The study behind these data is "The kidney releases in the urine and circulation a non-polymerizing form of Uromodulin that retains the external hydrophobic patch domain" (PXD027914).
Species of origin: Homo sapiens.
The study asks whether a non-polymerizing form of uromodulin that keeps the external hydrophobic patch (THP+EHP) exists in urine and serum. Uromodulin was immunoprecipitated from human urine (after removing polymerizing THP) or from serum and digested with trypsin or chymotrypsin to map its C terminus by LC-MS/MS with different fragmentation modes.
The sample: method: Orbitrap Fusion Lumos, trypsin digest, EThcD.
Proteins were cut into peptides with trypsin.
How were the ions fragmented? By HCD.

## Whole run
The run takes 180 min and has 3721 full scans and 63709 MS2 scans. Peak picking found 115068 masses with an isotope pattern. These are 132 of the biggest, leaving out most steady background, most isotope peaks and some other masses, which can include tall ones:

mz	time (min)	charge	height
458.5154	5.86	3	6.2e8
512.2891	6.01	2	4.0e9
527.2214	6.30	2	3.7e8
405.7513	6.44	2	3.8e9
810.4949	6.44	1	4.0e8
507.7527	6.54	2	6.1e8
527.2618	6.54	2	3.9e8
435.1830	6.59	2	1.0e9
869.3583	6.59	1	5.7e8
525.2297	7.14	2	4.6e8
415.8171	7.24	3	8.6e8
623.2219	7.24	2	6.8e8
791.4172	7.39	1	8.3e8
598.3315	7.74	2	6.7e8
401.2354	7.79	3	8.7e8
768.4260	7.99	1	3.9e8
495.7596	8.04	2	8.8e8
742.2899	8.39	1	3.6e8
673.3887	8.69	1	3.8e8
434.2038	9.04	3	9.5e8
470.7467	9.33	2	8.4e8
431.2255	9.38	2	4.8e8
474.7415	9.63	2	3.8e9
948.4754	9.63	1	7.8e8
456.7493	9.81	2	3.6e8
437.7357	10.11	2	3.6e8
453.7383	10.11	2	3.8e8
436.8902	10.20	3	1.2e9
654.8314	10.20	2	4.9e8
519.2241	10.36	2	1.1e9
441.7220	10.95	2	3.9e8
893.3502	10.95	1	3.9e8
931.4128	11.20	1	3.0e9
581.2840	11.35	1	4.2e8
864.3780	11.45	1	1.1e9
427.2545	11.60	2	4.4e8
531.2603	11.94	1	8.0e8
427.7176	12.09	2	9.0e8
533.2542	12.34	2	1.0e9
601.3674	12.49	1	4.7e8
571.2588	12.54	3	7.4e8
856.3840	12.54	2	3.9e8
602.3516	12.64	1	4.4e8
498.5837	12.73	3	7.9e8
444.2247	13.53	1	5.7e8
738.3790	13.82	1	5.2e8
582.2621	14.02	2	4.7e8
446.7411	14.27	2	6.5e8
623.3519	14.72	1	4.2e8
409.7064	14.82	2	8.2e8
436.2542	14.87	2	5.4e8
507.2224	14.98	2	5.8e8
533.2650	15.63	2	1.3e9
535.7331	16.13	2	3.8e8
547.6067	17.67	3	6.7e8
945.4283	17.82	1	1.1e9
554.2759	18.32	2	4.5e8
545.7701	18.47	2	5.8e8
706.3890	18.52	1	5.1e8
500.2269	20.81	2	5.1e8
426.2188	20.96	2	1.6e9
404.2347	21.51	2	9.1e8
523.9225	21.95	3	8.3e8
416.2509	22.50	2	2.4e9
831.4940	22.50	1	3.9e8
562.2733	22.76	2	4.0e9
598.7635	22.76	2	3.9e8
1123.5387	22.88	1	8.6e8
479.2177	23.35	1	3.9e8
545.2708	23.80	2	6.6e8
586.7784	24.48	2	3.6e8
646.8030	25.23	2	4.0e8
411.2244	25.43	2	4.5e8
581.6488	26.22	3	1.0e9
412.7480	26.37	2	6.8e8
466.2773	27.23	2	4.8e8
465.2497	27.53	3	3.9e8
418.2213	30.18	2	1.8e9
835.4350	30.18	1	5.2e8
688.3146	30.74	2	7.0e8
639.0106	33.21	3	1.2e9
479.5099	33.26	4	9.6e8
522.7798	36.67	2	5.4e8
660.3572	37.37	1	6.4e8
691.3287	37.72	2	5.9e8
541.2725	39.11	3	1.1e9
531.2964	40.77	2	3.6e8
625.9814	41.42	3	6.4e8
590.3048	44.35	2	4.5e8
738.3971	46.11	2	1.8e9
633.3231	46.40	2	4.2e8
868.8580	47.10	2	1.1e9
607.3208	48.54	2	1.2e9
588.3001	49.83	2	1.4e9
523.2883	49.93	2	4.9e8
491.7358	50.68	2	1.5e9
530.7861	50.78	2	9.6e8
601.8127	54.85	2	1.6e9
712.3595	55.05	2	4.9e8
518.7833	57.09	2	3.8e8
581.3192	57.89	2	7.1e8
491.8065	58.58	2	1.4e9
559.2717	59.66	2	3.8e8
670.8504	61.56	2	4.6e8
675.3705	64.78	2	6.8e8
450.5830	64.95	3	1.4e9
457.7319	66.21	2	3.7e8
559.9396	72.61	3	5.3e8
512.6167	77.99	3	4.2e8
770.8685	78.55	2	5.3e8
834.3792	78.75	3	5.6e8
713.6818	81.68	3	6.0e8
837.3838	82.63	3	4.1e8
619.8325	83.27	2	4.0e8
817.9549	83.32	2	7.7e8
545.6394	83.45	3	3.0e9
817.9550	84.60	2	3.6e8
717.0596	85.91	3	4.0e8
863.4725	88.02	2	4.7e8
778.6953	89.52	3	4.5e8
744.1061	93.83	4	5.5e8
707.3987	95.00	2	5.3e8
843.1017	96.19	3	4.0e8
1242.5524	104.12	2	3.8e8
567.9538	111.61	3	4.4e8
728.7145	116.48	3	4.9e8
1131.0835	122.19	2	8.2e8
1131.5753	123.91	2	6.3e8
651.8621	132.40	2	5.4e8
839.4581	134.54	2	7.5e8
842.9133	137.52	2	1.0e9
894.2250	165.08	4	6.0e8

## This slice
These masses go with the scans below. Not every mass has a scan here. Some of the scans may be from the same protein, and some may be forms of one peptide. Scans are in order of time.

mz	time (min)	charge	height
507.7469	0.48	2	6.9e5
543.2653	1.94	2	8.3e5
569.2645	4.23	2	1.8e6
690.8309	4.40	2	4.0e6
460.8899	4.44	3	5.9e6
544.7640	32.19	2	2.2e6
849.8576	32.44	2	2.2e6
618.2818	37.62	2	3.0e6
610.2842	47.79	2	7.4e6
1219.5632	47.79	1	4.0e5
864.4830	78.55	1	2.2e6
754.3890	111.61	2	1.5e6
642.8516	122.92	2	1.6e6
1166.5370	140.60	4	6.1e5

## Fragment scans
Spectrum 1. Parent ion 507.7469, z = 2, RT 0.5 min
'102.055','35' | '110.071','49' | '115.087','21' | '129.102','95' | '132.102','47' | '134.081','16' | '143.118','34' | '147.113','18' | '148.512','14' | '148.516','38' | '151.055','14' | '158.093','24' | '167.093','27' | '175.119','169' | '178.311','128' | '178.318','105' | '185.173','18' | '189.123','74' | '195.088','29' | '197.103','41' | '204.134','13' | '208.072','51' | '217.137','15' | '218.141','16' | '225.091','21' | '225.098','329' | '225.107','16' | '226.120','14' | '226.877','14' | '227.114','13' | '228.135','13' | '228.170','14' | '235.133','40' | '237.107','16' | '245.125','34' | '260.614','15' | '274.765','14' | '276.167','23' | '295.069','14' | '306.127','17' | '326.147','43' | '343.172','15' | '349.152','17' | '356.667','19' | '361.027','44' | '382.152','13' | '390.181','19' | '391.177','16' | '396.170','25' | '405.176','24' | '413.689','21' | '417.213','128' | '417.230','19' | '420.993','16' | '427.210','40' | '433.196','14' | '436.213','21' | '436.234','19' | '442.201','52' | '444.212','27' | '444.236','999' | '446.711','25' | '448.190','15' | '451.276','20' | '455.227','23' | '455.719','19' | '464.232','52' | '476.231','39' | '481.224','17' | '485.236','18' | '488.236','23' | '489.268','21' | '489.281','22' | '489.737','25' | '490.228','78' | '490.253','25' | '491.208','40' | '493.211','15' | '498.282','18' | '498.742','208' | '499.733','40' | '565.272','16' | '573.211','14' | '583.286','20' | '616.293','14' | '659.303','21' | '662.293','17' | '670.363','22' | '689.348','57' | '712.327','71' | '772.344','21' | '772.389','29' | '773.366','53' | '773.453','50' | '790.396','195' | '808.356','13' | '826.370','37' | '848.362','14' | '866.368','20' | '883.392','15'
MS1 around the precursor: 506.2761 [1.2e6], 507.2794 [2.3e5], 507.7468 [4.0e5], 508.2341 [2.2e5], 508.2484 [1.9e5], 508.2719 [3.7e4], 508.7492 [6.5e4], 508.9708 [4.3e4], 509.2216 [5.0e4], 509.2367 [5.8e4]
Leading candidate: SHTKEENGL - 99%
From: Urokinase-type plasminogen activator (PLAU, P00749)
Peak assignments: 102.06 is immonium E, 110.07 is immonium H, 132.10 is y1, 189.12 is y2, 197.10 is a2, 225.10 is b2, 326.15 is b3, 356.67 is b6²⁺, 405.18 is b7-NH3²⁺, 413.69 is b7²⁺, 433.20 is b8-H2O²⁺, 436.23 is b4-H2O, 442.20 is b8²⁺, 455.23 is y8-H2O²⁺, 455.72 is y8-NH3²⁺, 464.23 is y8²⁺, 488.24 is int TKEE, 498.74 is prec-H2O²⁺, 565.27 is b5-H2O, 583.29 is b5, 689.35 is y6, 712.33 is b6, 772.39 is y7-H2O, 773.37 is y7-NH3, 790.40 is y7, 808.36 is b7-H2O, 826.37 is b7, 866.37 is b8-NH3, 883.39 is b8

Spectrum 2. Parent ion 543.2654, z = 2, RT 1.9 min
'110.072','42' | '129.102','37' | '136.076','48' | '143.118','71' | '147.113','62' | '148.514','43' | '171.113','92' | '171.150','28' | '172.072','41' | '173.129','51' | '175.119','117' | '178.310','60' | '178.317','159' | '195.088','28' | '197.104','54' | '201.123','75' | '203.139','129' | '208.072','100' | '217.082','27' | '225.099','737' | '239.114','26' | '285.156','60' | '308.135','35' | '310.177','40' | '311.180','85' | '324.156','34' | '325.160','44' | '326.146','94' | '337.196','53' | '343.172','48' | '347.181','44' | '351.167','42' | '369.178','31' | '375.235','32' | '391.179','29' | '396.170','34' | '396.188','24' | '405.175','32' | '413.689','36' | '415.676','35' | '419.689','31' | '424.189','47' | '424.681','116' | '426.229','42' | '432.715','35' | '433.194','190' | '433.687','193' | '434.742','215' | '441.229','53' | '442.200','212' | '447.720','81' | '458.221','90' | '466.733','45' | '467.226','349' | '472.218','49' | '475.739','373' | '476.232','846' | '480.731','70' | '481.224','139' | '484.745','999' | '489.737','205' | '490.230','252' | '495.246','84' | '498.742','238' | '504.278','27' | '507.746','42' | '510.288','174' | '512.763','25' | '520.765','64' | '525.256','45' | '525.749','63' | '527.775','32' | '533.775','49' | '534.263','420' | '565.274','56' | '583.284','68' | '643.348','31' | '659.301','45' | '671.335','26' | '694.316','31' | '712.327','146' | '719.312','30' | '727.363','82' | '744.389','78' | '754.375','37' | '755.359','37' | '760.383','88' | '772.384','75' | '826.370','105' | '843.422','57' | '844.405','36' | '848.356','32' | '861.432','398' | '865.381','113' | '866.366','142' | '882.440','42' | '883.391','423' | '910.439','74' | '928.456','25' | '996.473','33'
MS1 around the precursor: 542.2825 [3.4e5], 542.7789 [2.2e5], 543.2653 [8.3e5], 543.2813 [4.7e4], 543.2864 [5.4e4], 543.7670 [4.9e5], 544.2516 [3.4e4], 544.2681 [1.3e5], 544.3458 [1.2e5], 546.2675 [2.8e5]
Relative to scan 1, the neutral mass is about 71.04 Da heavier. Recurring here: that scan's b2, b3, b5, b6, b7, b7²⁺, b8 and b8²⁺. Shifted by that mass: scan 1's y1 to 203.14 (y2 here), y6 to 760.38 (y7 here), y7 to 861.43 (y8 here).
Leading candidate: SHTKEENGLA - 99%
From: Urokinase-type plasminogen activator (PLAU, P00749)
Peak assignments: 110.07 is immonium H, 143.12 is int GL-CO, 171.11 is int GL, 172.07 is int NG, 197.10 is a2, 203.14 is y2, 225.10 is b2, 239.11 is int HT, 285.16 is int NGL, 308.14 is b3-H2O, 326.15 is b3, 405.18 is b7-NH3²⁺, 413.69 is b7²⁺, 433.19 is b8-H2O²⁺, 433.69 is b8-NH3²⁺, 442.20 is b8²⁺, 489.74 is b9-H2O²⁺, 490.23 is b9-NH3²⁺, 498.74 is b9²⁺, 534.26 is prec-H2O²⁺, 565.27 is b5-H2O, 583.28 is b5, 694.32 is b6-H2O, 712.33 is b6, 760.38 is y7, 826.37 is b7, 843.42 is y8-H2O, 844.41 is y8-NH3, 861.43 is y8, 865.38 is b8-H2O, 866.37 is b8-NH3, 883.39 is b8, 996.47 is b9

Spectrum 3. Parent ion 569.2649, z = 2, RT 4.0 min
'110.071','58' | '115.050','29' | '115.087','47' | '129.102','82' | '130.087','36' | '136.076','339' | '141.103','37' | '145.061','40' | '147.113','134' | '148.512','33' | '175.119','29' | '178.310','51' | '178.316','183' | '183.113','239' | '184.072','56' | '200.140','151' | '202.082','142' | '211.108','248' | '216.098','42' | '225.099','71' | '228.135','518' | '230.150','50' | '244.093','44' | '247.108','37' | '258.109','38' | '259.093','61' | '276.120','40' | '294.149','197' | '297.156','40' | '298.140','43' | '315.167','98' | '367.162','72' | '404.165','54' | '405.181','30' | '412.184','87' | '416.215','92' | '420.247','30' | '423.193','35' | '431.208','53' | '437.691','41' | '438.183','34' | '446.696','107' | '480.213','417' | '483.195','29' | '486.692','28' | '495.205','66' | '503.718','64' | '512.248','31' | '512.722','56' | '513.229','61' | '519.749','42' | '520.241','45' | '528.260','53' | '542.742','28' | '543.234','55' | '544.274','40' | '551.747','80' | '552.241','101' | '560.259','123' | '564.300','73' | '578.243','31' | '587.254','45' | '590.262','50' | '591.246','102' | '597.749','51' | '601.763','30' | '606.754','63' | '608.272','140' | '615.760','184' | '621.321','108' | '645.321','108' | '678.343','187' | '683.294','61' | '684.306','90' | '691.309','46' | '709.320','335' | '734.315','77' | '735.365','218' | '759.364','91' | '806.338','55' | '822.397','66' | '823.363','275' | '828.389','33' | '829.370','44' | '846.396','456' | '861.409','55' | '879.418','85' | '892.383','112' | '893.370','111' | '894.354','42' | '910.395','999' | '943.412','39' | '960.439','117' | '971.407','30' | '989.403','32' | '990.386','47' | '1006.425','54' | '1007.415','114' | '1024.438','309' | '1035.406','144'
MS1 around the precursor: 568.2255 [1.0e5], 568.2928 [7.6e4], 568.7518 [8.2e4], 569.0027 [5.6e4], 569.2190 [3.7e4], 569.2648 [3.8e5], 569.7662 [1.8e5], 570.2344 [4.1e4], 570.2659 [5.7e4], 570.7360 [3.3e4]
Leading candidate: LNSNTQGEM[Oxidation]K - 99%
From: Urokinase-type plasminogen activator (PLAU, P00749)
Peak assignments: 129.10 is y1-H2O, 130.09 is y1-NH3, 147.11 is y1, 184.07 is int NS-H2O, 200.14 is a2, 202.08 is int NS, 211.11 is b2-NH3, 216.10 is int NT, 228.14 is b2, 230.15 is y2-CH4SO, 294.15 is y2, 297.16 is b3-H2O, 298.14 is b3-NH3, 315.17 is b3, 405.18 is y3-H2O, 412.18 is y7²⁺, 416.22 is y4-CH4SO, 423.19 is y3, 446.70 is y8-H2O²⁺, 480.21 is y4, 503.72 is y9-H2O²⁺, 512.25 is b5-H2O, 512.72 is y9²⁺, 513.23 is b5-NH3, 544.27 is y5-CH4SO, 560.26 is prec-H2O²⁺, 590.26 is y5-H2O, 591.25 is y5-NH3, 608.27 is y5, 645.32 is y6-CH4SO, 691.31 is y6-H2O, 709.32 is y6, 759.36 is y7-CH4SO, 806.34 is y7-NH3, 823.36 is y7, 846.40 is y8-CH4SO, 892.38 is y8-H2O, 893.37 is y8-NH3, 910.40 is y8, 960.44 is y9-CH4SO, 1006.43 is y9-H2O, 1007.42 is y9-NH3, 1024.44 is y9

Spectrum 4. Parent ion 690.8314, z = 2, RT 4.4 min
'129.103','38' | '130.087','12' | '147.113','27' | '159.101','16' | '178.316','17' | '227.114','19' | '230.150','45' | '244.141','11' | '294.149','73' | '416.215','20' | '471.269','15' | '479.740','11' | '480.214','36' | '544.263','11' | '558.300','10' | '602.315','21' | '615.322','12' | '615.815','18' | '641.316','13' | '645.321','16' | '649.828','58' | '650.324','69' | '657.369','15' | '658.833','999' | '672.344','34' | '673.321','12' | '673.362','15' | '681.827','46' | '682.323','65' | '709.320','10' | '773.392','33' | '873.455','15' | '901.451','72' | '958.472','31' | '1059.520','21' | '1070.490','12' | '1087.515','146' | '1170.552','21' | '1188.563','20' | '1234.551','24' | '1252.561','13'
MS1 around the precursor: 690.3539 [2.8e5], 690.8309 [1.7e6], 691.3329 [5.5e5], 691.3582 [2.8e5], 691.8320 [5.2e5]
Compared with scan 3, this peptide measures about 243.13 Da heavier. Recurring here: scan 3's y1, y2, y4 and y6. Moved by the same mass: that scan's b2 to 471.27 (b4 here), b3 to 558.30 (b5 here).
Leading candidate: SRLNSNTQGEM[Oxidation]K - 99%
From: Urokinase-type plasminogen activator (PLAU, P00749)
Peak assignments: 129.10 is y1-H2O, 130.09 is y1-NH3, 147.11 is y1, 227.11 is b2-NH3, 230.15 is y2-CH4SO, 244.14 is b2, 294.15 is y2, 416.22 is y4-CH4SO, 471.27 is b4, 479.74 is b9²⁺, 480.21 is y4, 544.26 is b10²⁺, 558.30 is b5, 645.32 is y6-CH4SO, 658.83 is prec-CH4SO²⁺, 672.34 is b6, 681.83 is prec-H2O²⁺, 682.32 is prec-NH3²⁺, 709.32 is y6, 773.39 is b7, 873.46 is a8, 901.45 is b8, 958.47 is b9, 1059.52 is a10, 1070.49 is b10-NH3, 1087.52 is b10, 1170.55 is b11-CH4SO, 1234.55 is b11

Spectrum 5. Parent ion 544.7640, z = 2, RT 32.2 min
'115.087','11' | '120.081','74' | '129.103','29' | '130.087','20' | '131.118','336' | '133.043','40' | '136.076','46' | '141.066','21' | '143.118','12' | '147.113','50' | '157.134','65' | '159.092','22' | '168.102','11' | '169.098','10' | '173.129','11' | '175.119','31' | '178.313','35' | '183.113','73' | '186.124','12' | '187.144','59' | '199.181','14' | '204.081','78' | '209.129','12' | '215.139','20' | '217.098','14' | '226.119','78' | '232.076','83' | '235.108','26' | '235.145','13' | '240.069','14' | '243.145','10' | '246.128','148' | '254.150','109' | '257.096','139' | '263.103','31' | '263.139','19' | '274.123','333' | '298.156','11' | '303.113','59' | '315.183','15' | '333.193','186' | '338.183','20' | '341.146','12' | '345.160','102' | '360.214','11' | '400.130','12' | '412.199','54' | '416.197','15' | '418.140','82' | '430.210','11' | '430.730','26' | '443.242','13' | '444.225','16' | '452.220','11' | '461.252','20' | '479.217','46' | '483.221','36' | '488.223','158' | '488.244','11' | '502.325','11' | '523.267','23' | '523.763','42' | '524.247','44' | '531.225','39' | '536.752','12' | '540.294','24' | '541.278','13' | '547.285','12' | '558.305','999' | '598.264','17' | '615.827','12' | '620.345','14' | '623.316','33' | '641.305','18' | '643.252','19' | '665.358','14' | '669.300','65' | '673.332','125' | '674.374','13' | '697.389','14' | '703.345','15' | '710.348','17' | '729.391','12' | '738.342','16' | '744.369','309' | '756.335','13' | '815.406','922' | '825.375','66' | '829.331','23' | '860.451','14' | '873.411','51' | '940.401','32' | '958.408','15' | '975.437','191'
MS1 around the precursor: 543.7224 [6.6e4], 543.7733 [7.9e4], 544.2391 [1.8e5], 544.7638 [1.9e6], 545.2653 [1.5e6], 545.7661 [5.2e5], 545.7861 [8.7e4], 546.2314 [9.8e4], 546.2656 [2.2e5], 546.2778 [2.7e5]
Leading candidate: LC[Carbamidomethyl]AADPQWK - 99%
From: Urokinase-type plasminogen activator (PLAU, P00749)
Peak assignments: 129.10 is y1-H2O, 130.09 is y1-NH3, 133.04 is immonium C(cam), 147.11 is y1, 159.09 is immonium W, 204.08 is int C[Carbamidomethyl]A-CO, 226.12 is int PQ, 232.08 is int C[Carbamidomethyl]A, 246.13 is a2, 274.12 is b2, 303.11 is int C[Carbamidomethyl]AA, 315.18 is y2-H2O, 333.19 is y2, 341.15 is int DPQ, 345.16 is b3, 412.20 is int PQW, 416.20 is b4, 418.14 is int C[Carbamidomethyl]AAD, 443.24 is y3-H2O, 444.23 is y3-NH3, 461.25 is y3, 479.22 is y8-H2O²⁺, 488.22 is y8²⁺, 531.23 is b5, 540.29 is y4-H2O, 541.28 is y4-NH3, 558.31 is y4, 673.33 is y5, 744.37 is y6, 756.34 is b7, 815.41 is y7, 958.41 is y8-NH3, 975.44 is y8

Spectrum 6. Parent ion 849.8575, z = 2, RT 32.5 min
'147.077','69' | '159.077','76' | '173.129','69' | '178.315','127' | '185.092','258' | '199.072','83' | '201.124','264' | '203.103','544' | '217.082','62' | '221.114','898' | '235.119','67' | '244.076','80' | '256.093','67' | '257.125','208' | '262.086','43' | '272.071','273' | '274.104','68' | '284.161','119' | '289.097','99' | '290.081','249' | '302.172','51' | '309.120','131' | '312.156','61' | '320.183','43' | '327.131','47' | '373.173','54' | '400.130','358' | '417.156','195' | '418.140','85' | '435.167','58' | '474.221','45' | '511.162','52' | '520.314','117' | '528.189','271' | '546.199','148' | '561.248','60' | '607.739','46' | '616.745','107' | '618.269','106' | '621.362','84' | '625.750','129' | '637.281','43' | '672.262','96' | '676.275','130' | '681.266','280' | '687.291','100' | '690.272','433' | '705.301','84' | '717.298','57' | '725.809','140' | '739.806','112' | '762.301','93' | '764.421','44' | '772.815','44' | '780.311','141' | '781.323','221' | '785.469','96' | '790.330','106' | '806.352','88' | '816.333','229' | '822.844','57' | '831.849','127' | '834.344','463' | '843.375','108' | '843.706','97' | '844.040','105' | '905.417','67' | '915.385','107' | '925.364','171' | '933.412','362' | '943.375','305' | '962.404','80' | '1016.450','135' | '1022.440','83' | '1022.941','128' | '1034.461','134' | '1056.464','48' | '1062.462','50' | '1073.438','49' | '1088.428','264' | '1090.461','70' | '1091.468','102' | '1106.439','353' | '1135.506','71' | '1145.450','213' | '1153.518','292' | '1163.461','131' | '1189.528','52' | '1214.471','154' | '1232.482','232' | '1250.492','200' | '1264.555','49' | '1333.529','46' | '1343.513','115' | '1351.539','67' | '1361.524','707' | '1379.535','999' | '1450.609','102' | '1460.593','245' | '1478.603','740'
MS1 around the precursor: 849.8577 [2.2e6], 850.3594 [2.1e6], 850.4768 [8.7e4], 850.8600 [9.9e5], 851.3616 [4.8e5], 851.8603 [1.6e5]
Leading candidate: EC[Carbamidomethyl]QQPHYYGSEVTT - 99%
From: Urokinase-type plasminogen activator (PLAU, P00749)
Peak assignments: 173.13 is int VT-CO, 199.07 is int SE-H2O, 201.12 is int VT, 203.10 is y2-H2O, 217.08 is int SE, 221.11 is y2, 235.12 is int PH, 256.09 is int GSE-H2O, 257.13 is int QQ, 262.09 is a2, 272.07 is b2-H2O, 274.10 is int GSE, 289.10 is int C[Carbamidomethyl]Q, 290.08 is b2, 302.17 is y3-H2O, 320.18 is y3, 373.17 is int GSEV, 400.13 is b3-H2O, 417.16 is int C[Carbamidomethyl]QQ, 418.14 is b3, 528.19 is b4-H2O, 546.20 is b4, 561.25 is int PHYY, 616.75 is b10-H2O²⁺, 618.27 is int PHYYG, 625.75 is b10²⁺, 681.27 is b11-H2O²⁺, 690.27 is b11²⁺, 705.30 is int PHYYGS, 739.81 is b12²⁺, 762.30 is b6-H2O, 780.31 is b6, 781.32 is b13-H2O²⁺, 790.33 is b13²⁺, 915.39 is a7, 925.36 is b7-H2O, 943.38 is b7, 1056.46 is y9, 1088.43 is b8-H2O, 1106.44 is b8, 1135.51 is y10-H2O, 1145.45 is b9-H2O, 1153.52 is y10, 1163.46 is b9, 1232.48 is b10-H2O, 1250.49 is b10, 1264.56 is y11-NH3, 1351.54 is a11, 1361.52 is b11-H2O, 1379.54 is b11, 1450.61 is a12, 1460.59 is b12-H2O, 1478.60 is b12

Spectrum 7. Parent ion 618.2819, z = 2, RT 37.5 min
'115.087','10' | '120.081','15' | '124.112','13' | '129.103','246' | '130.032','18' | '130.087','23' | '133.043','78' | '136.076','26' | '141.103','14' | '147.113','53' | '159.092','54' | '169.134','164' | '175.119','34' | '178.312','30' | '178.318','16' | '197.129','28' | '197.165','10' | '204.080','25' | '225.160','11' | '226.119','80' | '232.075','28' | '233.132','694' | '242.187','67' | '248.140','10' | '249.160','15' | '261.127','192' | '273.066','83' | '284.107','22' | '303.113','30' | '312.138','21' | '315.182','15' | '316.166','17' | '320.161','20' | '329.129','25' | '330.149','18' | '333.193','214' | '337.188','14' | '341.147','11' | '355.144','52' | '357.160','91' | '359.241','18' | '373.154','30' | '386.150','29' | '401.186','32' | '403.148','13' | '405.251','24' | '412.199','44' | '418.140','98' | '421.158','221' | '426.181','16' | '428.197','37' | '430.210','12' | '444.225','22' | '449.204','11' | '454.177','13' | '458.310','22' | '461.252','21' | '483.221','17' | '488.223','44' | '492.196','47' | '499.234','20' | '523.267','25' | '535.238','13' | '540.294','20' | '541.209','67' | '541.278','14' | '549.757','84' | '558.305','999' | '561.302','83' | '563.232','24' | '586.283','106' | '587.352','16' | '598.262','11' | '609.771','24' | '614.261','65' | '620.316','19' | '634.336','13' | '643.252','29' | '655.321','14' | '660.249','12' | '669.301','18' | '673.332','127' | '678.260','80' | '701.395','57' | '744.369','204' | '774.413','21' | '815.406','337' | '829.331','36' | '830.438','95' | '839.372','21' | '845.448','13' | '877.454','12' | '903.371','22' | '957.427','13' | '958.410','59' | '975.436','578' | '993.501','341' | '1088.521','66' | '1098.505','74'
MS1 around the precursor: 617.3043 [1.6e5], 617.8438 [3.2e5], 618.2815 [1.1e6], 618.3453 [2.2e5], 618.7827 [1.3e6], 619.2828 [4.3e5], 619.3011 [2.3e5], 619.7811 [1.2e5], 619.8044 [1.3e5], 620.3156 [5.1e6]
Against scan 5, this peptide measures about 147.04 Da heavier. Recurring here: scan 5's y2, y3, y4, y5, y6, y7, y8 and y8²⁺. Moved by the same mass: that scan's b2 to 421.16 (b3 here), b3 to 492.20 (b4 here), b4 to 563.23 (b5 here), b5 to 678.26 (b6 here), b7 to 903.37 (b8 here).
Leading candidate: M[Oxidation]LC[Carbamidomethyl]AADPQWK - 99%
From: Urokinase-type plasminogen activator (PLAU, P00749)
Peak assignments: 129.10 is y1-H2O, 130.09 is y1-NH3, 133.04 is immonium C(cam), 147.11 is y1, 159.09 is immonium W, 197.13 is b2-CH4SO, 204.08 is int C[Carbamidomethyl]A-CO, 226.12 is int PQ, 232.08 is int C[Carbamidomethyl]A, 233.13 is a2, 261.13 is b2, 303.11 is int C[Carbamidomethyl]AA, 315.18 is y2-H2O, 316.17 is y2-NH3, 333.19 is y2, 341.15 is int DPQ, 357.16 is b3-CH4SO, 403.15 is b3-H2O, 412.20 is int PQW, 418.14 is int C[Carbamidomethyl]AAD, 421.16 is b3, 428.20 is b4-CH4SO, 444.23 is y3-NH3, 461.25 is y3, 488.22 is y8²⁺, 492.20 is b4, 499.23 is b5-CH4SO, 535.24 is a5, 540.29 is y4-H2O, 541.28 is y4-NH3, 558.31 is y4, 563.23 is b5, 586.28 is prec-CH4SO²⁺, 609.77 is prec-NH3²⁺, 614.26 is b6-CH4SO, 655.32 is y5-H2O, 660.25 is b6-H2O, 673.33 is y5, 678.26 is b6, 744.37 is y6, 815.41 is y7, 839.37 is b8-CH4SO, 903.37 is b8, 957.43 is y8-H2O, 958.41 is y8-NH3, 975.44 is y8, 1088.52 is y9

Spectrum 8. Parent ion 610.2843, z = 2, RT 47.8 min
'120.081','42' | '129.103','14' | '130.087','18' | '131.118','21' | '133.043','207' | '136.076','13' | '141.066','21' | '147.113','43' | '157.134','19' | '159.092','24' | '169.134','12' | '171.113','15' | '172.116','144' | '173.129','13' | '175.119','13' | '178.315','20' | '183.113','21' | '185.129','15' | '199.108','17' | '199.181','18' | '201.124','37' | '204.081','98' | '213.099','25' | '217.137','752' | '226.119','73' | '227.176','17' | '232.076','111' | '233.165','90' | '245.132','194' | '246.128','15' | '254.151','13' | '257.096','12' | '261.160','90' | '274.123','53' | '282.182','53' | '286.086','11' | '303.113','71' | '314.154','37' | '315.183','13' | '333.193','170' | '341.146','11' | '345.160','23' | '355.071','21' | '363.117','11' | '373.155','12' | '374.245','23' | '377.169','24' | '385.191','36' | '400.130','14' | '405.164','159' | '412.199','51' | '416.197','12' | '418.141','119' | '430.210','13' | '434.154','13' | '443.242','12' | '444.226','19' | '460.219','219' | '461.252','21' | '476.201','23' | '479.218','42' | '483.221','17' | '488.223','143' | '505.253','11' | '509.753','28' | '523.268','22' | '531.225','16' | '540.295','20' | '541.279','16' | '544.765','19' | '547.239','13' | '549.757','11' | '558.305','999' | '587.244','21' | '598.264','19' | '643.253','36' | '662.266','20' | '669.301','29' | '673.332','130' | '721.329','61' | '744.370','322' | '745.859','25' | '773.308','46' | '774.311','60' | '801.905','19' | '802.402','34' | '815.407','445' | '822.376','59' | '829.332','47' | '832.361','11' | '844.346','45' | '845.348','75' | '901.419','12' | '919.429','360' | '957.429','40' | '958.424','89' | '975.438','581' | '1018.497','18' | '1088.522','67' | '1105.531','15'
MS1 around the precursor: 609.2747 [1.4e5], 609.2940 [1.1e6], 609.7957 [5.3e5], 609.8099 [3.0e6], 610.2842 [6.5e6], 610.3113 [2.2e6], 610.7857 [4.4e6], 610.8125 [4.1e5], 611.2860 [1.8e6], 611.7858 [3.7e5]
Relative to scan 7, the neutral mass is about 16.00 Da lighter. Shared peaks include scan 7's y3, y4, y5, y6, y7, y8, y8²⁺ and y9. Moved by the same mass: that scan's b2 to 245.13, b3 to 405.16, b4 to 476.20, b5 to 547.24, b6 to 662.27.
Leading candidate: MLC[Carbamidomethyl]AADPQWK - 99%
From: Urokinase-type plasminogen activator (PLAU, P00749)
Peak assignments: 129.10 is y1-H2O, 130.09 is y1-NH3, 133.04 is immonium C(cam), 147.11 is y1, 159.09 is immonium W, 204.08 is int C[Carbamidomethyl]A-CO, 217.14 is a2, 226.12 is int PQ, 232.08 is int C[Carbamidomethyl]A, 245.13 is b2, 246.13 is int LC[Carbamidomethyl]-CO, 274.12 is int LC[Carbamidomethyl], 303.11 is int C[Carbamidomethyl]AA, 315.18 is y2-H2O, 333.19 is y2, 341.15 is int DPQ, 345.16 is int LC[Carbamidomethyl]A, 377.17 is a3, 405.16 is b3, 412.20 is int PQW, 416.20 is int LC[Carbamidomethyl]AA, 418.14 is int C[Carbamidomethyl]AAD, 443.24 is y3-H2O, 444.23 is y3-NH3, 461.25 is y3, 476.20 is b4, 479.22 is y8-H2O²⁺, 488.22 is y8²⁺, 540.30 is y4-H2O, 541.28 is y4-NH3, 544.77 is y9²⁺, 547.24 is b5, 558.31 is y4, 662.27 is b6, 673.33 is y5, 744.37 is y6, 815.41 is y7, 957.43 is y8-H2O, 975.44 is y8, 1088.52 is y9

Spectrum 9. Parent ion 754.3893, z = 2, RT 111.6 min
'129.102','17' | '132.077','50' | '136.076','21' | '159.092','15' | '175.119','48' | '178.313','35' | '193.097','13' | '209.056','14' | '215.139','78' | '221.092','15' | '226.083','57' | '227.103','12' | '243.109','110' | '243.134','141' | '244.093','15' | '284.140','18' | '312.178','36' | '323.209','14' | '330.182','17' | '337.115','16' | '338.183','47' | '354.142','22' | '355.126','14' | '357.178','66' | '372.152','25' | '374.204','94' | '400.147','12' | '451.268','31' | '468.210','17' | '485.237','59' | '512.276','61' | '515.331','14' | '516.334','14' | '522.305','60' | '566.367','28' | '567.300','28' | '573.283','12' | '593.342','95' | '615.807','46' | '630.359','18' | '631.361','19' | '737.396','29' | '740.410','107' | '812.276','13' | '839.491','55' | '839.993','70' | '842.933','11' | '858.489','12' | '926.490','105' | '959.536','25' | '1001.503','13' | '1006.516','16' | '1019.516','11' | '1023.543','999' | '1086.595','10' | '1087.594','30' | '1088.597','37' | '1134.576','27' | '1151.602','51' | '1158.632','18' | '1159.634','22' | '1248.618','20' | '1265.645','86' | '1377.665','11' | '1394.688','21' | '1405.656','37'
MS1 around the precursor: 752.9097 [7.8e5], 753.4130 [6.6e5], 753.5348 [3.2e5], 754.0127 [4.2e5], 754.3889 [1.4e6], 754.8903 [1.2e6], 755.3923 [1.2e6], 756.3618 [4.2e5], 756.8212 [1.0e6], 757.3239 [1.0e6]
Leading candidate: IENQPWFAAIYR - 99%
From: Urokinase-type plasminogen activator (PLAU, P00749)
Peak assignments: 136.08 is immonium Y, 159.09 is immonium W, 175.12 is y1, 215.14 is a2, 226.08 is int EN-H2O, 243.11 is int NQ, 243.13 is b2, 244.09 is int EN, 284.14 is int PW, 338.18 is y2, 354.14 is int ENQ-H2O, 357.18 is b3, 372.15 is int ENQ, 451.27 is y3, 468.21 is b4-NH3, 485.24 is b4, 512.28 is y8²⁺, 522.31 is y4, 573.28 is int PWFAA, 593.34 is y5, 740.41 is y6, 926.49 is y7, 1006.52 is y8-NH3, 1023.54 is y8, 1134.58 is y9-NH3, 1151.60 is y9, 1248.62 is y10-NH3, 1265.65 is y10, 1377.67 is y11-NH3, 1394.69 is y11

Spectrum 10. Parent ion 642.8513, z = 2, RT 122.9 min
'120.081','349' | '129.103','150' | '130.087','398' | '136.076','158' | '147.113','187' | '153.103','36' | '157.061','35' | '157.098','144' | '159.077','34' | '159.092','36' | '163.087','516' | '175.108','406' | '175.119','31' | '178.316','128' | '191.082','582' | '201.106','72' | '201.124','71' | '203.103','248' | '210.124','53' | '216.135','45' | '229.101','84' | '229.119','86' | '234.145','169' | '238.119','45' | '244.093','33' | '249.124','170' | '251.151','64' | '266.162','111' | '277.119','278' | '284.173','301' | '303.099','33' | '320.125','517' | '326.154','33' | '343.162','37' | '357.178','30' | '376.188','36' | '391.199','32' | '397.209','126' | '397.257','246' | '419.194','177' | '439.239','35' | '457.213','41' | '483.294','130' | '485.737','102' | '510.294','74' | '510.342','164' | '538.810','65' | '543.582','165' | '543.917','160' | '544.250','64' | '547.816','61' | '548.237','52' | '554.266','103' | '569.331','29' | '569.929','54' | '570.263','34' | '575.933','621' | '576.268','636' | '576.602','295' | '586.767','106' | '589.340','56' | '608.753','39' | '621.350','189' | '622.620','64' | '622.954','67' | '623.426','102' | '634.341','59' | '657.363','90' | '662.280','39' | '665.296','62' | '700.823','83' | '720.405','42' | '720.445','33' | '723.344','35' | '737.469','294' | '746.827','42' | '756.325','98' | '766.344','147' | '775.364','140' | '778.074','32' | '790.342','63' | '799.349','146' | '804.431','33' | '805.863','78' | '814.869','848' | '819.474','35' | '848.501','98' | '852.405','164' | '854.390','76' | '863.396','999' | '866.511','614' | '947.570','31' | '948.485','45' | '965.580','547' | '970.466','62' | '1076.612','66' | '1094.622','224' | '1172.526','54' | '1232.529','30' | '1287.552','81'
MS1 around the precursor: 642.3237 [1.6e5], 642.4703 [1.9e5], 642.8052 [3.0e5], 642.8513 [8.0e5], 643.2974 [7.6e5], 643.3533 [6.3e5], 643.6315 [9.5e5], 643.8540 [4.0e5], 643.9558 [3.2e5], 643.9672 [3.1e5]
Leading candidate: [Carbamyl]-FEVENLILHK - 85% / another sequence or form - 15%
From: Urokinase-type plasminogen activator (PLAU, P00749)
Peak assignments: 120.08 is immonium F, 129.10 is y1-H2O, 130.09 is y1-NH3, 147.11 is y1, 163.09 is a1, 191.08 is b1, 266.16 is y2-H2O, 284.17 is y2, 320.13 is b2, 343.16 is int VEN, 357.18 is int ENL, 391.20 is a3, 397.26 is y3, 419.19 is b3, 483.29 is y8²⁺, 510.34 is y4, 538.81 is y9-H2O²⁺, 547.82 is y9²⁺, 548.24 is b4, 623.43 is y5, 634.34 is prec-NH3²⁺, 662.28 is b5, 720.45 is y6-NH3, 737.47 is y6, 775.36 is b6, 848.50 is y7-H2O, 866.51 is y7, 947.57 is y8-H2O, 965.58 is y8, 1076.61 is y9-H2O, 1094.62 is y9

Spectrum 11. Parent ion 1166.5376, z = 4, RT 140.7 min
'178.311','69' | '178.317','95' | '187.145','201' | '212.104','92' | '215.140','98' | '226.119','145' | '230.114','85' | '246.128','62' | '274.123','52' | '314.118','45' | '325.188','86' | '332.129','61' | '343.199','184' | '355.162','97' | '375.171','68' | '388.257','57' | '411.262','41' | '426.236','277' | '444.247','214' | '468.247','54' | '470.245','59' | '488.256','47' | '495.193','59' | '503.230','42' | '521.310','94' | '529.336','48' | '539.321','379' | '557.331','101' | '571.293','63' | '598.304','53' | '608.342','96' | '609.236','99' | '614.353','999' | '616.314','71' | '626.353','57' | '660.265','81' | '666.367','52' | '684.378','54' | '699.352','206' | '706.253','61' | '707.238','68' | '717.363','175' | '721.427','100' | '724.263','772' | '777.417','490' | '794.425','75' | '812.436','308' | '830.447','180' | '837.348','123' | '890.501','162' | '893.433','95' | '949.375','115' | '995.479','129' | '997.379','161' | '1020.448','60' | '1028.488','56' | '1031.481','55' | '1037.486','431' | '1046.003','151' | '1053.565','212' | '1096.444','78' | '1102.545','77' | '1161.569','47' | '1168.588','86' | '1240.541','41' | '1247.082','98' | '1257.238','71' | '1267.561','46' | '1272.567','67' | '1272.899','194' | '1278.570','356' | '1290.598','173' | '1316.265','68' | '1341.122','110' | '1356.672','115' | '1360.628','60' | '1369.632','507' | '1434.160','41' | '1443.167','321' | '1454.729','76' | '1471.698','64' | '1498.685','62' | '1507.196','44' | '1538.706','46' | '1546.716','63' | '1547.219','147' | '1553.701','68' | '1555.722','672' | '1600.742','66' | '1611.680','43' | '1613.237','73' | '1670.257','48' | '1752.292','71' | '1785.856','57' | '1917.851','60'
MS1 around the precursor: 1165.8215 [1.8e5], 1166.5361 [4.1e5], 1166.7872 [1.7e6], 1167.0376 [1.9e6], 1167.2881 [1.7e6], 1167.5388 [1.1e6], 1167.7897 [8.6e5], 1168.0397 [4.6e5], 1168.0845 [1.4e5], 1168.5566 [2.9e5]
Leading candidate: TIQTIC[Carbamidomethyl]LPSM[Oxidation]YNDPQFGTSC[Carbamidomethyl]EITGFGKEN[Deamidated]STDYLYPEQLK - 90% / TIQTIC[Carbamidomethyl]LP[Oxidation]SMYNDPQFGTSC[Carbamidomethyl]EITGFGKEN[Deamidated]STDYLYPEQLK - 10%
From: Urokinase-type plasminogen activator (PLAU, P00749)
Peak assignments (top candidate): 187.15 is a2, 212.10 is int QT-H2O, 215.14 is b2, 226.12 is int PQ, 230.11 is int QT, 246.13 is int IC[Carbamidomethyl]-CO, 274.12 is int IC[Carbamidomethyl], 314.12 is int PSM[Oxidation]-H2O, 325.19 is b3-H2O, 332.13 is int PSM[Oxidation], 343.20 is b3, 355.16 is int PEQ, 375.17 is int TIC[Carbamidomethyl], 388.26 is y3, 426.24 is b4-H2O, 444.25 is b4, 468.25 is int PEQL, 488.26 is int TIC[Carbamidomethyl]L, 495.19 is int PSM[Oxidation]Y, 503.23 is int QTIC[Carbamidomethyl], 529.34 is a5, 539.32 is b5-H2O, 557.33 is b5, 609.24 is int PSM[Oxidation]YN, 614.35 is y5, 699.35 is b6-H2O, 717.36 is b6, 724.26 is int PSM[Oxidation]YND, 777.42 is y6, 812.44 is b7-H2O, 830.45 is b7, 890.50 is y7, 893.43 is y15²⁺, 995.48 is y17²⁺, 1037.49 is y27³⁺, 1046.00 is y18²⁺, 1053.57 is y8, 1102.55 is y19²⁺, 1161.57 is b10, 1168.59 is y9, 1247.08 is y21²⁺, 1278.57 is y33³⁺, 1290.60 is y22²⁺, 1316.27 is y34³⁺, 1341.12 is y23²⁺, 1356.67 is y11, 1360.63 is y24-H2O²⁺, 1369.63 is y24²⁺, 1434.16 is y25-H2O²⁺, 1443.17 is y25²⁺, 1471.70 is y12, 1498.69 is y26-NH3²⁺, 1507.20 is y26²⁺, 1546.72 is y27-H2O²⁺, 1547.22 is y27-NH3²⁺, 1553.70 is b13, 1555.72 is y27²⁺, 1600.74 is y13, 1613.24 is y28²⁺, 1670.26 is y29²⁺, 1785.86 is y15

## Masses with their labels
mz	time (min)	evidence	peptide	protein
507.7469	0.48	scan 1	SHTKEENGL	PLAU
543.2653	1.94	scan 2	SHTKEENGLA	PLAU
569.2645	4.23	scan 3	LNSNTQGEM[Oxidation]K	PLAU
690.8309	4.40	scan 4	SRLNSNTQGEM[Oxidation]K	PLAU
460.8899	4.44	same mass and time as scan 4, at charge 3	SRLNSNTQGEM[Oxidation]K	PLAU
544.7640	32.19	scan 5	LC[Carbamidomethyl]AADPQWK	PLAU
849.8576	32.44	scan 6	EC[Carbamidomethyl]QQPHYYGSEVTT	PLAU
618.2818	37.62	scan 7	M[Oxidation]LC[Carbamidomethyl]AADPQWK	PLAU
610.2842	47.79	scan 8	MLC[Carbamidomethyl]AADPQWK	PLAU
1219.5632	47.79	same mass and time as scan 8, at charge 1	MLC[Carbamidomethyl]AADPQWK	PLAU
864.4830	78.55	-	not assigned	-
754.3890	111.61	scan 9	IENQPWFAAIYR	PLAU
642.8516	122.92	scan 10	[Carbamyl]-FEVENLILHK	PLAU
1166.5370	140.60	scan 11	TIQTIC[Carbamidomethyl]LPSM[Oxidation]YNDPQFGTSC[Carbamidomethyl]EITGFGKEN[Deamidated]STDYLYPEQLK (site uncertain)	PLAU

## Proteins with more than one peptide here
- Scans 1, 2, 3, 4, 5, 6, 7, 8, 9, 10 and 11: 10 peptides of Urokinase-type plasminogen activator (PLAU, P00749). These scans cover residues 187-198, 242-263, 294-333, 344-357, 359-368 and 421-430 of its 431 residues.